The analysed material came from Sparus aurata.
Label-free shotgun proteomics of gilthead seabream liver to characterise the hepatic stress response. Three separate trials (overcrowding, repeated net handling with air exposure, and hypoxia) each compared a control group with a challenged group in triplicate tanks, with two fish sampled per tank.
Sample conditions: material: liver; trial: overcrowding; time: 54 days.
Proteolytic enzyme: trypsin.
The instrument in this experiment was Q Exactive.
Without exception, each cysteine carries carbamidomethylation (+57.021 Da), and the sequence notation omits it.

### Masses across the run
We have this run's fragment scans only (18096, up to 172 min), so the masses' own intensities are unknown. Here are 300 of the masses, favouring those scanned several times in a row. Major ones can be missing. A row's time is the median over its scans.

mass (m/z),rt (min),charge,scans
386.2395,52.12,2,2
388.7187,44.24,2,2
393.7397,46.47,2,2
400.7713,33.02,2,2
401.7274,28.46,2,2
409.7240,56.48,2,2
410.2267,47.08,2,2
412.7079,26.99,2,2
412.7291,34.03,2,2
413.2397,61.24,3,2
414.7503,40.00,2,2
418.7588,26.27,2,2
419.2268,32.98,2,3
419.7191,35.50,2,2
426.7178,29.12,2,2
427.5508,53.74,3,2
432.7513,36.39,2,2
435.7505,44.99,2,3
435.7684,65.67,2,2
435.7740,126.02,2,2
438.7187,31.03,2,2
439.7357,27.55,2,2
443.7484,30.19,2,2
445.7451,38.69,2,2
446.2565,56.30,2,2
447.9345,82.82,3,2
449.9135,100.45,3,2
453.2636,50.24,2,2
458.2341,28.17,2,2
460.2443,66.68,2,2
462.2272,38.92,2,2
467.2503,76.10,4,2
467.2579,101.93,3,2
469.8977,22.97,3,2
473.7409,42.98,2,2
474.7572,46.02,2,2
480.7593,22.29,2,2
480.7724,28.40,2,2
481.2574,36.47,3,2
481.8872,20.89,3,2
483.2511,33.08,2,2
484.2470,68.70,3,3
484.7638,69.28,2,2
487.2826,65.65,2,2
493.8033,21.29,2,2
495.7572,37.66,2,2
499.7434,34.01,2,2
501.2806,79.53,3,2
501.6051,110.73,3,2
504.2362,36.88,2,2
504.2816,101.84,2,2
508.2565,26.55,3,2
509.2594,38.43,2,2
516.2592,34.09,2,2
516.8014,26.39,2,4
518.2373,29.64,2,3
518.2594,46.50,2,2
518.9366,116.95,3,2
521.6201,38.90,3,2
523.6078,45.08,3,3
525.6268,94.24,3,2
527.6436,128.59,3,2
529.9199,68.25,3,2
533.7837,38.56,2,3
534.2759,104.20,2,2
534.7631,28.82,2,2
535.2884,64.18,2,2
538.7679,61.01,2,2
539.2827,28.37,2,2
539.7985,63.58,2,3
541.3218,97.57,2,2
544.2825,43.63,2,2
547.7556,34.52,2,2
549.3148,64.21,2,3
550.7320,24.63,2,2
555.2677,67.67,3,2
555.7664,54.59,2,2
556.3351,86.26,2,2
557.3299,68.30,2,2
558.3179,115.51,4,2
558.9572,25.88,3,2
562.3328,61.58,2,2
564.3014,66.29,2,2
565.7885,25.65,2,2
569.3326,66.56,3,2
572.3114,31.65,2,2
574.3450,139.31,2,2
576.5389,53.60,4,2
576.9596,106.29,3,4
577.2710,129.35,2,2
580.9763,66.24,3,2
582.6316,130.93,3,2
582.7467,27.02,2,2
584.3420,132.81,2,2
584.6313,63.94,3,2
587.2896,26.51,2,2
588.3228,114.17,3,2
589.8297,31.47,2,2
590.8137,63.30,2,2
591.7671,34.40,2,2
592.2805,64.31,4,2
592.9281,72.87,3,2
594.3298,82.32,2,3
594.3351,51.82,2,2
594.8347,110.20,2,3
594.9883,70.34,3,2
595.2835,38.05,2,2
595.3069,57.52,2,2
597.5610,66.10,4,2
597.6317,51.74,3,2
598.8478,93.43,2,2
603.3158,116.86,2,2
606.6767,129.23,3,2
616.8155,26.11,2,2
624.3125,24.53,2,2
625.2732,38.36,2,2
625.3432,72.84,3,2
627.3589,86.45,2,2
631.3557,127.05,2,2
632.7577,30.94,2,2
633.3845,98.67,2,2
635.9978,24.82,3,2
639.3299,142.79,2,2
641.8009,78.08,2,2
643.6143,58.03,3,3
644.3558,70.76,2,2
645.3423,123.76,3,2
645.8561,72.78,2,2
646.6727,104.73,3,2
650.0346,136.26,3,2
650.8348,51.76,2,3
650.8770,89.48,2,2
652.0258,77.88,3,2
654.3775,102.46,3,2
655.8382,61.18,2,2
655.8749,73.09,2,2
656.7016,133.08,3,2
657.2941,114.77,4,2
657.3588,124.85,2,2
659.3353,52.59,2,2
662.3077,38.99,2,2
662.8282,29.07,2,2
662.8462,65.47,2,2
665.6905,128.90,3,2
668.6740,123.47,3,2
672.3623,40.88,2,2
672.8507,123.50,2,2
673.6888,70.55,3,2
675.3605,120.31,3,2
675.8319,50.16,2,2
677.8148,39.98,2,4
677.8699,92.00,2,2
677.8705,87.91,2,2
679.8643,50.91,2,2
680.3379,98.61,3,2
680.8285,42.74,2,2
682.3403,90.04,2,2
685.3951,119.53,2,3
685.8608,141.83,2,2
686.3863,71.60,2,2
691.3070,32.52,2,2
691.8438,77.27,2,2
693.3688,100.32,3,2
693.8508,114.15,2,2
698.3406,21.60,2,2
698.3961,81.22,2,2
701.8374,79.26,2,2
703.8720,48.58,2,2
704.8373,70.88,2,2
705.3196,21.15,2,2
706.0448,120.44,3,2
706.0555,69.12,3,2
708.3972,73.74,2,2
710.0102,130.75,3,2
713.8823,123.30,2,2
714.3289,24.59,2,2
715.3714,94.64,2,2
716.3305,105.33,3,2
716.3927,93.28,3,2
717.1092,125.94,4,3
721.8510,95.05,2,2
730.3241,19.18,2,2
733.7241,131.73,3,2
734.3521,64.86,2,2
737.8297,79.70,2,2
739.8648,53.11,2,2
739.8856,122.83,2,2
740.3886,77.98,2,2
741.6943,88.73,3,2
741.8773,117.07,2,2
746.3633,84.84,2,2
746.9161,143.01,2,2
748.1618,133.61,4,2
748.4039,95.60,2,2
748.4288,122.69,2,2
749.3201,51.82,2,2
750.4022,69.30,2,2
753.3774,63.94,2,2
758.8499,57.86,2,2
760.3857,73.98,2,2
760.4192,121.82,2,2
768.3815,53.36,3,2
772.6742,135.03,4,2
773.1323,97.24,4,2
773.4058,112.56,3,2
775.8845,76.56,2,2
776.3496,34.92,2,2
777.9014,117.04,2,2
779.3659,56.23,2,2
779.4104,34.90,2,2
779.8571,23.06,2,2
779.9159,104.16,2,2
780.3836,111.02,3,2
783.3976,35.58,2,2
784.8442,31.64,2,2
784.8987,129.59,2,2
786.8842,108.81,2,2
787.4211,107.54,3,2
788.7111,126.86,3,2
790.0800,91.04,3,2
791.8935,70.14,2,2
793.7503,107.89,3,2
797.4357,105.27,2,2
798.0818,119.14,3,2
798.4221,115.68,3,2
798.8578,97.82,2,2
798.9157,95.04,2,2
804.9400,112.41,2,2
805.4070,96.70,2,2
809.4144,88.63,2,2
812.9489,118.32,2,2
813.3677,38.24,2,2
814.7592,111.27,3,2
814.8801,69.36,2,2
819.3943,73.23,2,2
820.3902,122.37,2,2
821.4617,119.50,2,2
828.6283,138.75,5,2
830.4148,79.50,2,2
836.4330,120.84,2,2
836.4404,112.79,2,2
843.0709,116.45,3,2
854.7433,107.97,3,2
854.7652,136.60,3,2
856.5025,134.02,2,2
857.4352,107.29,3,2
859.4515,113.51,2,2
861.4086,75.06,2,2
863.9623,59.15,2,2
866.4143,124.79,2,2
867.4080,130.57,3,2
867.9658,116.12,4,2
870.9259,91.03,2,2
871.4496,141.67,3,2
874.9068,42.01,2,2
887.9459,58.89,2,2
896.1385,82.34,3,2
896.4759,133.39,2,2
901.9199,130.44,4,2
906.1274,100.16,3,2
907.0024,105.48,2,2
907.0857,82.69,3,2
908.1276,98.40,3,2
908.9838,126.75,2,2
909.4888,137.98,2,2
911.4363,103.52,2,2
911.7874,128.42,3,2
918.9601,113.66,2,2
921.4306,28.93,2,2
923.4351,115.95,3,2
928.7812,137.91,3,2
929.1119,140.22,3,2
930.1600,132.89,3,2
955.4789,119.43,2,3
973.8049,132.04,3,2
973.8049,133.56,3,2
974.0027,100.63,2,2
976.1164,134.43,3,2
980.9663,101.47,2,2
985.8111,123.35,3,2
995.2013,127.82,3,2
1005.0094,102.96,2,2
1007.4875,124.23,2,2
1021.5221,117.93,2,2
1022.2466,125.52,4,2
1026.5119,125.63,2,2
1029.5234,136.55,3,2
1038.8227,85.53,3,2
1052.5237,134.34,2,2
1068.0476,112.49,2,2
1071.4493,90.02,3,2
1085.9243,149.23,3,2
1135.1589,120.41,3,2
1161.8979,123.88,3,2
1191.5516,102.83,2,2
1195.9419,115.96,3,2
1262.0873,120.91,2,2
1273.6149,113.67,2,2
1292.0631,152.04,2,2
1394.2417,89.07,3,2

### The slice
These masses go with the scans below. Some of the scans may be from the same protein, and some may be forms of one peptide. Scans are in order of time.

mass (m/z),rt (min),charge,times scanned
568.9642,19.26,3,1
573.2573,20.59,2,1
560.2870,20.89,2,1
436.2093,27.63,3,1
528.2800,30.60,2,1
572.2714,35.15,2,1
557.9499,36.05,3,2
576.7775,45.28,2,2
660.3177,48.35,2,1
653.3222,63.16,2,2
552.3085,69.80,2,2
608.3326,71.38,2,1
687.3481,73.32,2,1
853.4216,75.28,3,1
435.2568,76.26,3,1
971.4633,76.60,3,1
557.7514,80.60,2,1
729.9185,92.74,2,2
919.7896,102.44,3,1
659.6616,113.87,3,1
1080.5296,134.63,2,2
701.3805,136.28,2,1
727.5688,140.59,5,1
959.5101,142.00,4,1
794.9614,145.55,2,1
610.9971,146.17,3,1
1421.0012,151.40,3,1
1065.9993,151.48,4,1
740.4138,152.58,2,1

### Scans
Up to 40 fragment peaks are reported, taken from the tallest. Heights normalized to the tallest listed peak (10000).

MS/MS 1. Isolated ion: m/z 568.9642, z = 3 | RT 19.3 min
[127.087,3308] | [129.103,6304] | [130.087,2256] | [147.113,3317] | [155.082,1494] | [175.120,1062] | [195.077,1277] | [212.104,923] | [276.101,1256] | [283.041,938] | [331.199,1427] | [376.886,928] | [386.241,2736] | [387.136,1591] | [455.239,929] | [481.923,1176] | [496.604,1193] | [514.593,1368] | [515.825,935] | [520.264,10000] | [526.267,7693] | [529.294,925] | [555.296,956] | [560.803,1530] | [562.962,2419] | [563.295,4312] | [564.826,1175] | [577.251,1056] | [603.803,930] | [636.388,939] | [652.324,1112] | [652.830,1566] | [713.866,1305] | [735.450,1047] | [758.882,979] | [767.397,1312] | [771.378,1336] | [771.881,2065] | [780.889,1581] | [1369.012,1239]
Assigned peaks: y1 (147.113), y5 (577.251), b2 (155.082), b6(2+) (331.199), b10(2+) (564.826), y1-H2O (129.103), y1-NH3 (130.087), y13-NH3(2+) (767.397), b13-NH3(2+) (713.866), b14-NH3(2+) (771.378), a2 (127.087), precursor-H2O(3+) (562.962), precursor-NH3(3+) (563.295), b14-NH3(2+) iso1 (771.881)
Sequence: GPPRPRPVRDGEEDK (90%)
From: Y box binding protein 1 (YBX1, A0A671TKV3)

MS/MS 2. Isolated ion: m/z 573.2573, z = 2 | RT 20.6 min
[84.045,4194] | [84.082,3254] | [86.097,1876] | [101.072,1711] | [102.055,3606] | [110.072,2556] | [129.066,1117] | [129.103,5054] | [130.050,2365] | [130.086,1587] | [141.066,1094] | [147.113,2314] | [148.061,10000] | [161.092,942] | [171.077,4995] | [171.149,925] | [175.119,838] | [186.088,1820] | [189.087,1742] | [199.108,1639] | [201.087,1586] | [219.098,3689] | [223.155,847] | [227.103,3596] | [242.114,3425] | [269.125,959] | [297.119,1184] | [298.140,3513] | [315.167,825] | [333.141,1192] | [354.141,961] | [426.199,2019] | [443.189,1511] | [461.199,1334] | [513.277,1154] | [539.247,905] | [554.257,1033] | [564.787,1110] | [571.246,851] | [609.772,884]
Assigned peaks: y1 (148.061), y2 (219.098), y4 (333.141), y5 (461.199), b2 (189.087), y1-H2O (130.050), y2-H2O (201.087), y5-H2O (443.189), y6-H2O (571.246), b2-H2O (171.077), b3-H2O (242.114), b6-H2O (539.247), a2 (161.092), internal GA (129.066), internal QG (186.088), internal PE-CO (199.108), internal PE (227.103), internal APE (298.140), internal PEAQ (426.199), internal PEAQQ (554.257), E-H2O immonium (84.045), Q immonium (101.072), E immonium (102.055)
Sequence: TSAPEAQQGGAE (90%)
From: Y box binding protein 1 (YBX1, A0A671TKV3)

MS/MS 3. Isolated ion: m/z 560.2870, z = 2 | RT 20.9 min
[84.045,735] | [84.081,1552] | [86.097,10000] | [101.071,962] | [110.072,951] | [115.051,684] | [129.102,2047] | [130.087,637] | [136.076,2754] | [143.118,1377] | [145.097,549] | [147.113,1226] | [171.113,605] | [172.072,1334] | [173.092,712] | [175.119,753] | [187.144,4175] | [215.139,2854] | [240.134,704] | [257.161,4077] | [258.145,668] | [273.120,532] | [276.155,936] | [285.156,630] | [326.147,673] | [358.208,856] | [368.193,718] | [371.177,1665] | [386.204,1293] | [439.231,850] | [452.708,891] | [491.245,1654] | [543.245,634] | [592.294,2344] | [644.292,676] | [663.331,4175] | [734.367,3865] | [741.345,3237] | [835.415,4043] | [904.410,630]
Assigned peaks: y1 (147.113), y2 (276.155), y4 (491.245), y5 (592.294), y6 (663.331), y7 (734.367), y8 (835.415), b2 (115.051), b3 (172.072), b4 (285.156), b5 (386.204), y1-H2O (129.102), y1-NH3 (130.087), y2-H2O (258.145), b5-H2O (368.193), b6-H2O (439.231), a4 (257.161), a5 (358.208), internal GL-CO (143.118), internal TA-CO (145.097), internal GL (171.113), internal TA (173.092), internal LT-CO (187.144), internal LT (215.139), E-H2O immonium (84.045), K-NH3 immonium (84.081), L/I immonium (86.097), Q immonium (101.071)
Sequence: GGGLTAATSQEK (99%)
From: TAP binding protein (tapasin), tandem duplicate 1 (tapbp.1, A0A671TGC6)

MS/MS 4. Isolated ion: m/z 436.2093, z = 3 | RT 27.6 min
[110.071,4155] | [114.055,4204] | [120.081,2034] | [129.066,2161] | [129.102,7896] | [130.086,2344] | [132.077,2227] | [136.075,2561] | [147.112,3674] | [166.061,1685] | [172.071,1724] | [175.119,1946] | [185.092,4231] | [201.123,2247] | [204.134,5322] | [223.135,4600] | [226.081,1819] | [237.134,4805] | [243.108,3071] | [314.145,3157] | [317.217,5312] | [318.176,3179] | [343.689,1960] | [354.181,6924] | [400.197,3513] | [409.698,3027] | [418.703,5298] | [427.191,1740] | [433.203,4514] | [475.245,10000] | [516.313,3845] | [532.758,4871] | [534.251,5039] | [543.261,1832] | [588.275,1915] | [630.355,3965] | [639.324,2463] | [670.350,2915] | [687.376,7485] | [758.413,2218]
Assigned peaks: y1 (175.119), y3(2+) (223.135), y5(2+) (354.181), y6(2+) (418.703), y7(2+) (475.245), y8(2+) (532.758), b2 (243.108), y4-NH3 (543.261), y6-H2O(2+) (409.698), y9-NH3(2+) (588.275), b2-NH3 (226.081), F immonium (120.081)
Sequence: NQDLEFDRNR (99%)
From: Cytoplasmic aconitate hydratase (ACO1, A0A671UBD4)

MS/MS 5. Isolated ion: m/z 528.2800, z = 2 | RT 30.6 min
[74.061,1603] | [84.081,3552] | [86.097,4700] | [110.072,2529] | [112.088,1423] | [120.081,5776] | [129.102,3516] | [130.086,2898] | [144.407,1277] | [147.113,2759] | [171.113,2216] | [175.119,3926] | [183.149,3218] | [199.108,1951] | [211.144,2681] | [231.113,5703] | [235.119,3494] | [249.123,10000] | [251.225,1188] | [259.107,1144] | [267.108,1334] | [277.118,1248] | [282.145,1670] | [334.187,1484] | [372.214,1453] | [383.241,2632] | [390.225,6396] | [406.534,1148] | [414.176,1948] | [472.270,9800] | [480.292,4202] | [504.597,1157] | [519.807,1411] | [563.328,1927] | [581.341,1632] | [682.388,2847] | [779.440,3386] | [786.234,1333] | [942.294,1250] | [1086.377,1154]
Assigned peaks: y1 (147.113), y3 (383.241), y4 (480.292), y5 (581.341), y6 (682.388), y7 (779.440), y7(2+) (390.225), b2 (277.118), y1-H2O (129.102), y1-NH3 (130.086), y5-H2O (563.328), b2-H2O (259.107), a2 (249.123), internal PT-CO (171.113), internal PT (199.108), internal PH (235.119), internal PHV (334.187), T immonium (74.061), K-NH3 immonium (84.081), H immonium (110.072), F immonium (120.081)
Sequence: EFPTTPHVK (99%)
From: UTP--glucose-1-phosphate uridylyltransferase (UGP2, A0A671WT44)

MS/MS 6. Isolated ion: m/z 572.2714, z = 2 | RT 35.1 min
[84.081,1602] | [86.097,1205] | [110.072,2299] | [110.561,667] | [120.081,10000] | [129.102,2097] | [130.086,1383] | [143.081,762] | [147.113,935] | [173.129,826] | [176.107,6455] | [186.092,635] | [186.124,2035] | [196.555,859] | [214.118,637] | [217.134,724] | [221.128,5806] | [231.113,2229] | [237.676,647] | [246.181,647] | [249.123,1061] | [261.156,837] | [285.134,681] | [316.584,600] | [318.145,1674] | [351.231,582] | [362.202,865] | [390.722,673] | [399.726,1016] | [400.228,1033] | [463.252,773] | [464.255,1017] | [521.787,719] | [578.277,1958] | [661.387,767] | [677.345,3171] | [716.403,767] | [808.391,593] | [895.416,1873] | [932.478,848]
Assigned peaks: y1 (147.113), y2 (261.156), y3 (362.202), y4 (463.252), y5 (578.277), y6 (677.345), y7 (808.391), y8 (895.416), b2 (249.123), y1-H2O (129.102), y1-NH3 (130.086), b2-H2O (231.113), b3-H2O (318.145), a2 (221.128), K-NH3 immonium (84.081), F immonium (120.081)
Sequence: FTSMVDTTNK (99%)
From: Uncharacterized protein (LOC115574503, A0A671X3S2)

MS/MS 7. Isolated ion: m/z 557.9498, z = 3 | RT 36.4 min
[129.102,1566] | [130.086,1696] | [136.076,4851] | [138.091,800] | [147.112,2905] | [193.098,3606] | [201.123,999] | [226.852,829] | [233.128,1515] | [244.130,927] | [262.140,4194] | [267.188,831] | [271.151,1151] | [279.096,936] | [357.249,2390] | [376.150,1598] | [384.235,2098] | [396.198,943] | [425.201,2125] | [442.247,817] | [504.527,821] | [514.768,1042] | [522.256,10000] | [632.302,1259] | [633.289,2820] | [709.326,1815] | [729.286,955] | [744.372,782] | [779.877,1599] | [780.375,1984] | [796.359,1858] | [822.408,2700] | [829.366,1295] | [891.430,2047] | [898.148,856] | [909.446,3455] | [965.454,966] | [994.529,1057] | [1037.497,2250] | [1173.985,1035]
Assigned peaks: y1 (147.112), y2 (262.140), y3 (425.201), y4 (522.256), y8 (965.454), y13(2+) (779.877), b3 (384.235), b7 (822.408), b8 (909.446), y1-H2O (129.102), y1-NH3 (130.086), y2-H2O (244.130), y5-H2O (632.302), y5-NH3 (633.289), b8-H2O (891.430), internal SI (201.123), internal NR (271.151), internal YD (279.096), internal PYD (376.150), Y immonium (136.076), y13(2+) iso1 (780.375)
Sequence: INRPPEDSIQPYDK (99%)
From: UTP--glucose-1-phosphate uridylyltransferase (UGP2, A0A671WT44)

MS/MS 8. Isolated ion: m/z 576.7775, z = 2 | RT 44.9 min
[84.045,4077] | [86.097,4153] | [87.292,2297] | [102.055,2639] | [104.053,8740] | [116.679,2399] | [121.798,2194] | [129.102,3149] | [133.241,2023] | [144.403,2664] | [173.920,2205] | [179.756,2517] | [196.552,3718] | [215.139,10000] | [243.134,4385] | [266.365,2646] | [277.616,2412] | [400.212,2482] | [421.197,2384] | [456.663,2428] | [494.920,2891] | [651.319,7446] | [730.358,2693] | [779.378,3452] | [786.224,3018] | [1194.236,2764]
Assigned peaks: y5 (651.319), y6 (779.378), b2 (243.134), a1 (102.055), a2 (215.139), E-H2O immonium (84.045), L/I immonium (86.097), M immonium (104.053)
Sequence: ELMQTNNFR (90%)
From: Glycerol-3-phosphate dehydrogenase [NAD(+)] (GPD1, A0A671W6R1)

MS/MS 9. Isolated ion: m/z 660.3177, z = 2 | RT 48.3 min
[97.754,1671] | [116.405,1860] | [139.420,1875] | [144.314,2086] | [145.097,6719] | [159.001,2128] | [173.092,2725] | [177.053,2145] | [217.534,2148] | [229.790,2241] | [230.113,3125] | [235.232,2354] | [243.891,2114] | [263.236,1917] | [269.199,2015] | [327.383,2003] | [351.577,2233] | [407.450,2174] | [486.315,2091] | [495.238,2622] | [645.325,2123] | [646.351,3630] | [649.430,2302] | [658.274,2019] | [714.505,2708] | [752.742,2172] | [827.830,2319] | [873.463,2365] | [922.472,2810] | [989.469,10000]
Assigned peaks: y5 (646.351), y8 (989.469), y8(2+) (495.238), b2 (173.092), b3 (230.113), a2 (145.097)
Sequence: TAGTPMDLTEQR (90%)
From: NADH dehydrogenase [ubiquinone] 1 beta subcomplex subunit 3 (NDUFB3, A0A0F6MWZ8)

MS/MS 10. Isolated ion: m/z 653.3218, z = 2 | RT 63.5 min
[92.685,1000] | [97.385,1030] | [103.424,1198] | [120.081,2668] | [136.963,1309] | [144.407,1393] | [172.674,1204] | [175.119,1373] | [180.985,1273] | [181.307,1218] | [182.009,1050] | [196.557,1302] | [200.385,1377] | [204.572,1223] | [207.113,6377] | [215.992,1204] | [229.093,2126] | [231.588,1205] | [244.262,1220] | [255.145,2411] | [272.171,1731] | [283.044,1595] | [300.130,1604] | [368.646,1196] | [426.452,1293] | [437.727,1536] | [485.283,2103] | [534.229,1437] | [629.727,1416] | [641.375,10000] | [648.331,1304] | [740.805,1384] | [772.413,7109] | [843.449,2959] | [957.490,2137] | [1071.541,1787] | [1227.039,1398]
Assigned peaks: y1 (175.119), y2 (272.171), y4 (485.283), y6 (641.375), y7 (772.413), y8 (843.449), y9 (957.490), y10 (1071.541), b5 (534.229), y2-NH3 (255.145), a2 (207.113), internal NN (229.093), internal NNA (300.130), F immonium (120.081)
Sequence: SFNNAMGVNVPR (99%)
From: UTP--glucose-1-phosphate uridylyltransferase (UGP2, A0A671WT44)

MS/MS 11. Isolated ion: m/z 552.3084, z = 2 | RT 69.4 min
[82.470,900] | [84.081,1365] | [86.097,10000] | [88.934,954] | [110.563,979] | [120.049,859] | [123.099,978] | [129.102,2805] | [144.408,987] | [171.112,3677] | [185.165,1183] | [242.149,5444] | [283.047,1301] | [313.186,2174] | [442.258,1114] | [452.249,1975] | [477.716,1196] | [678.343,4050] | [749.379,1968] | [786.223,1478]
Assigned peaks: y4 (452.249), y6 (678.343), y7 (749.379), b2 (171.112), b3 (242.149), y1-H2O (129.102), internal GALA (313.186), K-NH3 immonium (84.081), L/I immonium (86.097)
Sequence: LGALAPEFTGK (99%)
From: Endoplasmic reticulum resident protein 27 (erp27, A0A671YHN1)

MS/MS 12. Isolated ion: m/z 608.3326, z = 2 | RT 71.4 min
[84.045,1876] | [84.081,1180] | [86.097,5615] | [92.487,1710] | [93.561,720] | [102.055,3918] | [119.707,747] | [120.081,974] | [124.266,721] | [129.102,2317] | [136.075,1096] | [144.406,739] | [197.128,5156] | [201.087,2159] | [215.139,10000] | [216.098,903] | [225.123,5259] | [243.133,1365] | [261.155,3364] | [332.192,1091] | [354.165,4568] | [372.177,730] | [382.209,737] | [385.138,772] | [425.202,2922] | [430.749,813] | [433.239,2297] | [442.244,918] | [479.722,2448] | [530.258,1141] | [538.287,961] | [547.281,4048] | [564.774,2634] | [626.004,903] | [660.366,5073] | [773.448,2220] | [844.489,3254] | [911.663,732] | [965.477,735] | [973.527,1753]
Assigned peaks: y2 (261.155), y3 (332.192), y4 (433.239), y5 (547.281), y6 (660.366), y7 (773.448), y8 (844.489), y9 (973.527), b2 (243.133), b3 (372.177), y1-H2O (129.102), y5-NH3 (530.258), b2-H2O (225.123), b3-H2O (354.165), b4-H2O (425.202), b5-H2O (538.287), a1 (102.055), a2 (215.139), internal EA (201.087), internal NT (216.098), E-H2O immonium (84.045), K-NH3 immonium (84.081), L/I immonium (86.097)
Sequence: ELEALLNTANK (99%)
From: UTP--glucose-1-phosphate uridylyltransferase (UGP2, A0A671WT44)

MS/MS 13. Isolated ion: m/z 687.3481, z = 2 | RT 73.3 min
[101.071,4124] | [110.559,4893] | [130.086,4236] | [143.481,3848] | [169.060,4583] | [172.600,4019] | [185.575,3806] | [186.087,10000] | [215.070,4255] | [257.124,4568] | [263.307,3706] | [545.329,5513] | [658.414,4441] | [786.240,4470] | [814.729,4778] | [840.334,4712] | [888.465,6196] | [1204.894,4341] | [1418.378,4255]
Assigned peaks: y5 (545.329), y6 (658.414), y8 (888.465), b2 (186.087), b3 (257.124), y1-NH3 (130.086), b2-NH3 (169.060), Q immonium (101.071)
Sequence: ANATQDDIIGDLK (90%)
From: Ribosyldihydronicotinamide dehydrogenase [quinone] (NQO2, A0A671X0P2)

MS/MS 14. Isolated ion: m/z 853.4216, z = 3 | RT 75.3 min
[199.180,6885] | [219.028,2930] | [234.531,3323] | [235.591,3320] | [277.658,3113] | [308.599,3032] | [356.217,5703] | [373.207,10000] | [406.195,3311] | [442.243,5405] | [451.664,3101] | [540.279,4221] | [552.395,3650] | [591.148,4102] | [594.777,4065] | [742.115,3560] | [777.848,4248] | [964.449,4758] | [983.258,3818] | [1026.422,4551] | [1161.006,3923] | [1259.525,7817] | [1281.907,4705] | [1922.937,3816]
Assigned peaks: y3 (373.207), y11 (1259.525), b3 (356.217), a2 (199.180), internal LEY (406.195), internal PVTNQ (540.279)
Sequence: ILEYIPVTNQKPDTEEAEDPEK (60%)
From: Probable ATP-dependent RNA helicase DDX23 (DDX23, A0A671VTA5), if the peptide is right

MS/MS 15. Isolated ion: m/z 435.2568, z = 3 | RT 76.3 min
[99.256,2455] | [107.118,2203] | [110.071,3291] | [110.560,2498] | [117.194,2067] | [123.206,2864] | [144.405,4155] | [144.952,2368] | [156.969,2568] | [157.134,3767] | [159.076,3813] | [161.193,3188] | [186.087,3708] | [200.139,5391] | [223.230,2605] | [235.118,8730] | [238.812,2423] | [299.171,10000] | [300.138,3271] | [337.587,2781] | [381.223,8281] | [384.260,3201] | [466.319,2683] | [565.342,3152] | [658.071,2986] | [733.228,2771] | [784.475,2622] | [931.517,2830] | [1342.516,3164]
Assigned peaks: y3 (381.223), y5 (565.342), b3 (299.171), a2 (157.134), internal PMA (300.138), H immonium (110.071)
Sequence: LANIVPMALPHK (75%) or LANIVPMAIPHK (15%)
From: Uncharacterized protein (LOC115574503, A0A671X3S2)

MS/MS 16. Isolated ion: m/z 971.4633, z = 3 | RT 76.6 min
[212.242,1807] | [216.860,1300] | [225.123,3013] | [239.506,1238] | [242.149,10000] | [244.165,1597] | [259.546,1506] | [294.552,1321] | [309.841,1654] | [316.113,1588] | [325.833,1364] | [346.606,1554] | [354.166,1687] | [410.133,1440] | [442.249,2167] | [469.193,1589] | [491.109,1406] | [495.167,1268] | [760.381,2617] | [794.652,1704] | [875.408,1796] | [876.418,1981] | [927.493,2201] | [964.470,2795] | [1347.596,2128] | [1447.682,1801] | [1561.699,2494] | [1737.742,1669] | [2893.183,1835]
Assigned peaks: y2 (244.165), y7 (760.381), y8 (875.408), y12 (1347.596), y14 (1561.699), y18(2+) (964.470), b2 (242.149), b2-NH3 (225.123), internal EEG (316.113), y8 iso1 (876.418)
Sequence: LQIEEGAEDPVAVDVSEQQN[+0.9840]GSEDKPK (90%)
From: EF-hand domain family, member D2 (EFHD2, A0A671TVG7)

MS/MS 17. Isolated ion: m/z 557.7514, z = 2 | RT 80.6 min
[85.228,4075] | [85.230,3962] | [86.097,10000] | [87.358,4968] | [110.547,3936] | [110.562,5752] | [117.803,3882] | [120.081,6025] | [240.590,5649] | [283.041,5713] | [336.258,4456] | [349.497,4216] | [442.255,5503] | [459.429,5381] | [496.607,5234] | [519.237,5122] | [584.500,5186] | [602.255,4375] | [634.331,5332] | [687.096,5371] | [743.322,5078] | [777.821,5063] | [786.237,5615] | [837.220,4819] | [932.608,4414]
Assigned peaks: y6 (634.331), F immonium (120.081)
Sequence: DAFM[+15.9949]PFSAGR (60%)
From: Uncharacterized protein (LOC115574503, A0A671X3S2), if the peptide is right

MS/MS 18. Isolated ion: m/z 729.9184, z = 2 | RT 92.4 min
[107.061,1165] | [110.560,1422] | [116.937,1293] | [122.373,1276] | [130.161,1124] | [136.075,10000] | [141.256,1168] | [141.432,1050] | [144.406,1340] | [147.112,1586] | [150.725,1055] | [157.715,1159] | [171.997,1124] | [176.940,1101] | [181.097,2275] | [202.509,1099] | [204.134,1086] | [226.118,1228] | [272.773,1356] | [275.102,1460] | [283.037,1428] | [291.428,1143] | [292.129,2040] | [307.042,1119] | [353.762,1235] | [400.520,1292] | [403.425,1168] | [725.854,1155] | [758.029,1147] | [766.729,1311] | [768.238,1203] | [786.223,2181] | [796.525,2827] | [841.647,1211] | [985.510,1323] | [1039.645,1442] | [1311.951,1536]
Assigned peaks: y1 (147.112), y2 (204.134), y8 (796.525), y11 (1039.645), b2 (292.129), b2-NH3 (275.102), Y immonium (136.075)
Sequence: YQQSGVPLVVLAGK (90%)
From: Cytoplasmic aconitate hydratase (ACO1, A0A671UBD4)

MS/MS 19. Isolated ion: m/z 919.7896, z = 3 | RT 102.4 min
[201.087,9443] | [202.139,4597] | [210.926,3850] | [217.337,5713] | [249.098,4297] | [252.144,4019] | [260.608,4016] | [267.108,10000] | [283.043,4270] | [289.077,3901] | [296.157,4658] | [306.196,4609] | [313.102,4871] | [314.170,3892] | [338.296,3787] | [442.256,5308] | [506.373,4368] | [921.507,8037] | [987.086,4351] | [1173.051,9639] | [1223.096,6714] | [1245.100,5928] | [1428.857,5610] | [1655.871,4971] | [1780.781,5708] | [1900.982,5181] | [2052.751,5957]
Assigned peaks: y4(2+) (252.144), y8 (921.507), y20(2+) (1173.051), b2 (201.087), b3 (314.170), b3-H2O (296.157)
Sequence: EALVNNAEEFGDRDYLPIAHELNK (60%)
From: Uncharacterized protein (LOC115574503, A0A671X3S2), if the peptide is right

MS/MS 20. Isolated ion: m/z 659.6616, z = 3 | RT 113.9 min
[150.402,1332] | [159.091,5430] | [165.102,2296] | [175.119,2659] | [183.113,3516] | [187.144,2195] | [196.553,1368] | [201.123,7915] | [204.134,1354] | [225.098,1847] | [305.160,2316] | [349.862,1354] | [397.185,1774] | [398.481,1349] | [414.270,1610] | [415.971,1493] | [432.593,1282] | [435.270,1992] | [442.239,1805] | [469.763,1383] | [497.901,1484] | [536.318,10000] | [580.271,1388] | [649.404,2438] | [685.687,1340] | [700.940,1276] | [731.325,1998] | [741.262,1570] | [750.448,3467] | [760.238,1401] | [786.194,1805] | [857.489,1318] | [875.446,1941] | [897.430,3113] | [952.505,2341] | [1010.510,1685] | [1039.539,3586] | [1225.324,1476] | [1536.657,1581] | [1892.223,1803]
Assigned peaks: y1 (175.119), y3 (435.270), y4 (536.318), y5 (649.404), y6 (750.448), y8 (952.505), y9 (1039.539), y2-NH3 (305.160), b3-H2O (397.185), a2 (201.123), internal HS (225.098), W immonium (159.091)
Sequence: EVWADHSISSDTITLFR (90%)
From: Endoplasmic reticulum resident protein 27 (erp27, A0A671YHN1)

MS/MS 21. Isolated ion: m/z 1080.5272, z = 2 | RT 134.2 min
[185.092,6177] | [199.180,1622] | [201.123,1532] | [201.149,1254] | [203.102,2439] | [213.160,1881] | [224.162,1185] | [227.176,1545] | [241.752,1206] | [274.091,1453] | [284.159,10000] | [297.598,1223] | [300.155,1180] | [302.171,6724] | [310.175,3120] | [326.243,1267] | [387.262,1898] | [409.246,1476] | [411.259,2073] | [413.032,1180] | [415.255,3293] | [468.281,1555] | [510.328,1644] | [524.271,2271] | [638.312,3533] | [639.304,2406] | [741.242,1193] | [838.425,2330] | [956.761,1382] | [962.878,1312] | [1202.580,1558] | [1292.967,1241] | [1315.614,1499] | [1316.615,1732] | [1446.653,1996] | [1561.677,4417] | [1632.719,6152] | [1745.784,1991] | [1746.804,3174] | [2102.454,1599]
Assigned peaks: y2 (310.175), y3 (409.246), y4 (524.271), y5 (638.312), y7 (838.425), y11 (1315.614), y12 (1446.653), y13 (1561.677), y14 (1632.719), b2 (203.102), b3 (302.171), b4 (415.255), b2-H2O (185.092), b3-H2O (284.159), b5-H2O (510.328), a4 (387.262), internal LL-CO (199.180), internal TV (201.123), internal VL (213.160), internal LL (227.176), internal LAD (300.155), internal VLL (326.243), y11 iso1 (1316.615)
Sequence: TTVLLADMNDFTTVNDVYK (99%)
From: 2-iminobutanoate/2-iminopropanoate deaminase (RIDA, A0A671VBT4)

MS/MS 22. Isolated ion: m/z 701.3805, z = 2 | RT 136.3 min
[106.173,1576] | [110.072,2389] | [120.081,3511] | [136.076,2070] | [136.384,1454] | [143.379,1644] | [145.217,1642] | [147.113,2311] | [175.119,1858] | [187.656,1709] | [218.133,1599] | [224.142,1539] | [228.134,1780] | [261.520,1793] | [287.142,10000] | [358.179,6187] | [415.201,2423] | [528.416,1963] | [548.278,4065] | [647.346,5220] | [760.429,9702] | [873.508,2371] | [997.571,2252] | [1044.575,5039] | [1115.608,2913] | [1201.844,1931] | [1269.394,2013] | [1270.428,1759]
Assigned peaks: y1 (175.119), y5 (548.278), y6 (647.346), y7 (760.429), y8 (873.508), y10 (1044.575), y11 (1115.608), b2 (287.142), b3 (358.179), b4 (415.201), internal NI (228.134)
Sequence: [+42.0106]-MLAGNILVTGTNR (99%)
From: Zgc:158868 (zgc:158868, A0A671Y4L5)

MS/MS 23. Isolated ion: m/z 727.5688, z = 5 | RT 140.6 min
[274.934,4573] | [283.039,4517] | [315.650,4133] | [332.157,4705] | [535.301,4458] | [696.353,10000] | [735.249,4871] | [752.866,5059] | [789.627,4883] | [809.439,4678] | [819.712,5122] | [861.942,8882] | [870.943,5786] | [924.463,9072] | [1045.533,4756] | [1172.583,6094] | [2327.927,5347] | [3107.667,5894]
Assigned peaks: y7 (696.353), y8 (809.439), y9 (924.463), y11 (1172.583), b5 (535.301), b16(2+) (870.943), y14-NH3(2+) (752.866), y20-H2O(2+) (1045.533), b16-H2O(2+) (861.942)
Sequence: LGQHVPTLHPTSEELTIAGMTFTTFDLGGHAQAR (60%)
From: small monomeric GTPase (sar1b, A0A671XXS5), if the peptide is right

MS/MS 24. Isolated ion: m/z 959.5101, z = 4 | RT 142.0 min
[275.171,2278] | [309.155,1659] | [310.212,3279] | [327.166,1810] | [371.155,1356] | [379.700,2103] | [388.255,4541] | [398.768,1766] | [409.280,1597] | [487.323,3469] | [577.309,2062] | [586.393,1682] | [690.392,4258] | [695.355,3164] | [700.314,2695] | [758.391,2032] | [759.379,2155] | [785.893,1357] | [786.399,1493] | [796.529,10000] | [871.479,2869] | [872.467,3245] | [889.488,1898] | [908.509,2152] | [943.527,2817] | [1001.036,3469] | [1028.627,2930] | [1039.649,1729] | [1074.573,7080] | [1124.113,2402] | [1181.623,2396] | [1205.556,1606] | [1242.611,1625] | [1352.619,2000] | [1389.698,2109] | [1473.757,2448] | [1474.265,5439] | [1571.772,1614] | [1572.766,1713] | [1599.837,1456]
Assigned peaks: y3 (275.171), y4 (388.255), y5 (487.323), y6 (586.393), y8 (796.529), y8(2+) (398.768), y11 (1039.649), y18(2+) (943.527), y19(2+) (1001.036), y20(2+) (1074.573), y21(2+) (1124.113), y22(2+) (1181.623), b8 (889.488), b14 (1473.757), b7-H2O (758.391), b7-NH3 (759.379), b7-H2O(2+) (379.700), b8-H2O (871.479), b8-NH3 (872.467), b12-NH3 (1242.611), b15-NH3 (1571.772), b15-H2O(2+) (785.893), internal PQT-H2O (309.155), internal VPL (310.212), internal PQT (327.166), internal PTGD (371.155), internal VPLV (409.280), internal PQTIH (577.309), internal PQTIHL (690.392), b15-H2O(2+) iso1 (786.399), b15-NH3 iso1 (1572.766)
Sequence: QAPQTIHLPTGDTLDVFDAAERYQQSGVPLVVLAGK (90%)
From: Cytoplasmic aconitate hydratase (ACO1, A0A671UBD4)

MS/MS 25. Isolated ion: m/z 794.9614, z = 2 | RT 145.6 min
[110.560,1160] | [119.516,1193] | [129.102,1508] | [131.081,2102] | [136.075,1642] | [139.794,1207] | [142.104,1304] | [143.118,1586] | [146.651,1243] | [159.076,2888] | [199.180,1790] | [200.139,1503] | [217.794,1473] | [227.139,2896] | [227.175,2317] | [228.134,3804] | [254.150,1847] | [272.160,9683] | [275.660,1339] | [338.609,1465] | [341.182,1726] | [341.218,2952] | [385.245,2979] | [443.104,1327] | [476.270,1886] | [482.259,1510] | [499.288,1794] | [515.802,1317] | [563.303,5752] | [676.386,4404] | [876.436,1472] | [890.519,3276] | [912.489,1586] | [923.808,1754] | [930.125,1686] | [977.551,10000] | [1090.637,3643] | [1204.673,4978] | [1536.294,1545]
Assigned peaks: y4 (476.270), y5 (563.303), y6 (676.386), y8 (890.519), y9 (977.551), y10 (1090.637), y11 (1204.673), b2 (159.076), b3 (272.160), b4 (385.245), b5 (499.288), y1-H2O (129.102), b3-H2O (254.150), b5-NH3 (482.259), a2 (131.081), internal II-CO (199.180), internal IN-CO (200.139), internal II (227.175), internal IN (228.134), internal IIN (341.218)
Sequence: SAIINISTLISSIEK (99%)
From: Zgc:158868 (zgc:158868, A0A671Y4L5)

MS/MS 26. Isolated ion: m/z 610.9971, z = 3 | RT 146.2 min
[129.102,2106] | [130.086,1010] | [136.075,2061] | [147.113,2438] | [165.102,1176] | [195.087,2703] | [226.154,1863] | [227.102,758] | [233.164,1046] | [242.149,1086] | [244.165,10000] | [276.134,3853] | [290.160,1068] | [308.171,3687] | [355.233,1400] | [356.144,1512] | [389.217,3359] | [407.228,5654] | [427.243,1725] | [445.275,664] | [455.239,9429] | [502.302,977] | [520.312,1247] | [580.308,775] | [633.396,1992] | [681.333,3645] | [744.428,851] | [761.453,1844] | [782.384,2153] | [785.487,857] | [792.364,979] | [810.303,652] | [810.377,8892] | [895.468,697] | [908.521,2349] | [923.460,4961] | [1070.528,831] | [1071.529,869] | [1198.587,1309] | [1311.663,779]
Assigned peaks: y1 (147.113), y2 (244.165), y3 (407.228), y4 (520.312), y5 (633.396), y6 (761.453), y7 (908.521), b2 (195.087), b3 (308.171), b4 (455.239), b6 (681.333), b7 (810.377), b8 (923.460), b9 (1070.528), b10 (1198.587), b11 (1311.663), y1-H2O (129.102), y1-NH3 (130.086), y2-H2O (226.154), y3-H2O (389.217), y4-H2O (502.302), y6-NH3 (744.428), b3-H2O (290.160), b7-H2O (792.364), a4 (427.243), a7 (782.384), a8 (895.468), internal PE (227.102), internal QL (242.149), internal FQ (276.134), internal QLL (355.233), internal PEE (356.144), Y immonium (136.075), b9 iso1 (1071.529)
Sequence: HGIFPEEIFQLLYPK (99%)
From: ATP synthase subunit b (ATP5PB, A0A671TKW0)

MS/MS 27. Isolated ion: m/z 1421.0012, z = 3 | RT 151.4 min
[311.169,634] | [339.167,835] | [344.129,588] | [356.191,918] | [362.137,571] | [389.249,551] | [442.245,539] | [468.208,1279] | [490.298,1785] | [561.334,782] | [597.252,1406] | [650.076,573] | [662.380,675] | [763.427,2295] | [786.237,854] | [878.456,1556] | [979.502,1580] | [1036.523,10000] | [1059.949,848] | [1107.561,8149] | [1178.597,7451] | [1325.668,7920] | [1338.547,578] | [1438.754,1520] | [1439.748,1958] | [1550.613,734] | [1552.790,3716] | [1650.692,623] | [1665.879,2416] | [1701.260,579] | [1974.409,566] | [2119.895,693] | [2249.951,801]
Assigned peaks: y3 (389.249), y4 (490.298), y5 (561.334), y6 (662.380), y7 (763.427), y8 (878.456), y9 (979.502), y10 (1036.523), y11 (1107.561), y12 (1178.597), y13 (1325.668), y14 (1438.754), y15 (1552.790), y16 (1665.879), b3 (356.191), b3-NH3 (339.167), b4-NH3 (468.208), b5-NH3 (597.252), b18-NH3(2+) (1059.949), internal MET-H2O (344.129), internal MET (362.137), y14 iso1 (1439.748)
Sequence: QNLEESEVTNSYFHDDNLMETVLNLFAAGTDTTATTLR (90%)
From: Uncharacterized protein (LOC115574503, A0A671X3S2)

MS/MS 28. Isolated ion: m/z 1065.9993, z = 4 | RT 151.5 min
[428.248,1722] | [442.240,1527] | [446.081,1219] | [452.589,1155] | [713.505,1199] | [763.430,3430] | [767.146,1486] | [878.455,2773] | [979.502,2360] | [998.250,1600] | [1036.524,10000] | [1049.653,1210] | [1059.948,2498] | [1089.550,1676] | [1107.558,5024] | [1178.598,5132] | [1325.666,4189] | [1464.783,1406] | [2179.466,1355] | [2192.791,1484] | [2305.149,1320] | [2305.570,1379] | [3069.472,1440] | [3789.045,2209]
The same neutral mass as scan 27, in a different charge state and at about the same time. Recurring here: scan 27's y7, y8, y9, y10, y11, y12 and y13.
Assigned peaks: y7 (763.430), y8 (878.455), y9 (979.502), y10 (1036.524), y11 (1107.558), y12 (1178.598), y13 (1325.666), y11-H2O (1089.550), b18-NH3(2+) (1059.948), internal TVLN (428.248)
Sequence: QNLEESEVTNSYFHDDNLMETVLNLFAAGTDTTATTLR (60%)
From: Uncharacterized protein (LOC115574503, A0A671X3S2), if the peptide is right

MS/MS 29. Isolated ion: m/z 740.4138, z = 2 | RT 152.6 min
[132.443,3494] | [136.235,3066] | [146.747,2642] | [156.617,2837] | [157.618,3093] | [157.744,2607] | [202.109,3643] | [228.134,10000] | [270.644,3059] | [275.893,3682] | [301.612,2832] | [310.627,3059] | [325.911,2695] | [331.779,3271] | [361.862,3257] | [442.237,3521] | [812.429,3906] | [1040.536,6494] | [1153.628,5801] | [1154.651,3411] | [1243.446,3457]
Assigned peaks: y6 (812.429), y8 (1040.536), y9 (1153.628), b2 (228.134)
Sequence: INVLDIFYDLVR (90%)
From: a variant or close relative of Ras-related protein Rap-1b (LOC115585579, A0A671V957)

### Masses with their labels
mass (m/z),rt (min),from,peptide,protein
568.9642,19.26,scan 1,GPPRPRPVRDGEEDK,YBX1
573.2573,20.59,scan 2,TSAPEAQQGGAE,YBX1
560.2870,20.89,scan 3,GGGLTAATSQEK,tapbp.1
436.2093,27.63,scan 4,NQDLEFDRNR,ACO1
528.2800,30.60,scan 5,EFPTTPHVK,UGP2
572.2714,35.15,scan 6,FTSMVDTTNK,Uncharacterized protein (A0A671X3S2)
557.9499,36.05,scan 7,INRPPEDSIQPYDK,UGP2
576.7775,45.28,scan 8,ELMQTNNFR,GPD1
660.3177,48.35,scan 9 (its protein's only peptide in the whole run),TAGTPMDLTEQR,NDUFB3 (rests on one peptide)
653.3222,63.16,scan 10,SFNNAMGVNVPR,UGP2
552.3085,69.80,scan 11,LGALAPEFTGK,erp27
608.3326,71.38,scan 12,ELEALLNTANK,UGP2
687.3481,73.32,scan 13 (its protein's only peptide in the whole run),ANATQDDIIGDLK,NQO2 (rests on one peptide)
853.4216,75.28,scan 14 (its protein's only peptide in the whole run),ILEYIPVTNQKPDTEEAEDPEK (uncertain),"DDX23, if the peptide is right (rests on one peptide)"
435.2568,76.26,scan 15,LANIVPMALPHK (I or L uncertain),Uncharacterized protein (A0A671X3S2)
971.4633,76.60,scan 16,LQIEEGAEDPVAVDVSEQQN[+0.9840]GSEDKPK,EFHD2
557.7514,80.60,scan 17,DAFM[+15.9949]PFSAGR (uncertain),"Uncharacterized protein (A0A671X3S2), if the peptide is right"
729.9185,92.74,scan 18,YQQSGVPLVVLAGK,ACO1
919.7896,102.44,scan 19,EALVNNAEEFGDRDYLPIAHELNK (uncertain),"Uncharacterized protein (A0A671X3S2), if the peptide is right"
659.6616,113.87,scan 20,EVWADHSISSDTITLFR,erp27
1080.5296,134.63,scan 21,TTVLLADMNDFTTVNDVYK,RIDA
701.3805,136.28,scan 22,[+42.0106]-MLAGNILVTGTNR,Zgc:158868 (A0A671Y4L5)
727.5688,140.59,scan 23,LGQHVPTLHPTSEELTIAGMTFTTFDLGGHAQAR (uncertain),"sar1b, if the peptide is right"
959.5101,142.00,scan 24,QAPQTIHLPTGDTLDVFDAAERYQQSGVPLVVLAGK,ACO1
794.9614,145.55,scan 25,SAIINISTLISSIEK,Zgc:158868 (A0A671Y4L5)
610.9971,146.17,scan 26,HGIFPEEIFQLLYPK,ATP5PB
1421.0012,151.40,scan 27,QNLEESEVTNSYFHDDNLMETVLNLFAAGTDTTATTLR,Uncharacterized protein (A0A671X3S2)
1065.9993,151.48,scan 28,QNLEESEVTNSYFHDDNLMETVLNLFAAGTDTTATTLR (uncertain),"Uncharacterized protein (A0A671X3S2), if the peptide is right"
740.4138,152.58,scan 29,INVLDIFYDLVR,a variant or close relative of Ras-related protein Rap-1b (A0A671V957)

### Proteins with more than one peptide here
- Scans 1 and 2: 2 peptides of Y box binding protein 1 (YBX1, A0A671TKV3). These scans cover residues 222-236 and 289-300 of its 300 residues.
- Scans 4, 18 and 24: 3 peptides of Cytoplasmic aconitate hydratase (ACO1, A0A671UBD4). These scans cover residues 155-164 and 750-785 of its 903 residues.
- Scans 5, 7, 10 and 12: 4 peptides of UTP--glucose-1-phosphate uridylyltransferase (UGP2, A0A671WT44). These scans cover residues 33-43, 76-89, 376-387 and 421-429 of its 506 residues.
- Scans 6, 15 and 27: 3 peptides of Uncharacterized protein (LOC115574503, A0A671X3S2). These scans cover residues 209-218, 286-323 and 373-384 of its 507 residues. Scans 17, 19 and 28 may belong here too.
- Scans 11 and 20: 2 peptides of Endoplasmic reticulum resident protein 27 (erp27, A0A671YHN1). These scans cover residues 77-93 and 165-175 of its 254 residues.
- Scans 22 and 25: 2 peptides of Zgc:158868 (zgc:158868, A0A671Y4L5). These scans cover residues 1-13 and 158-172 of its 263 residues.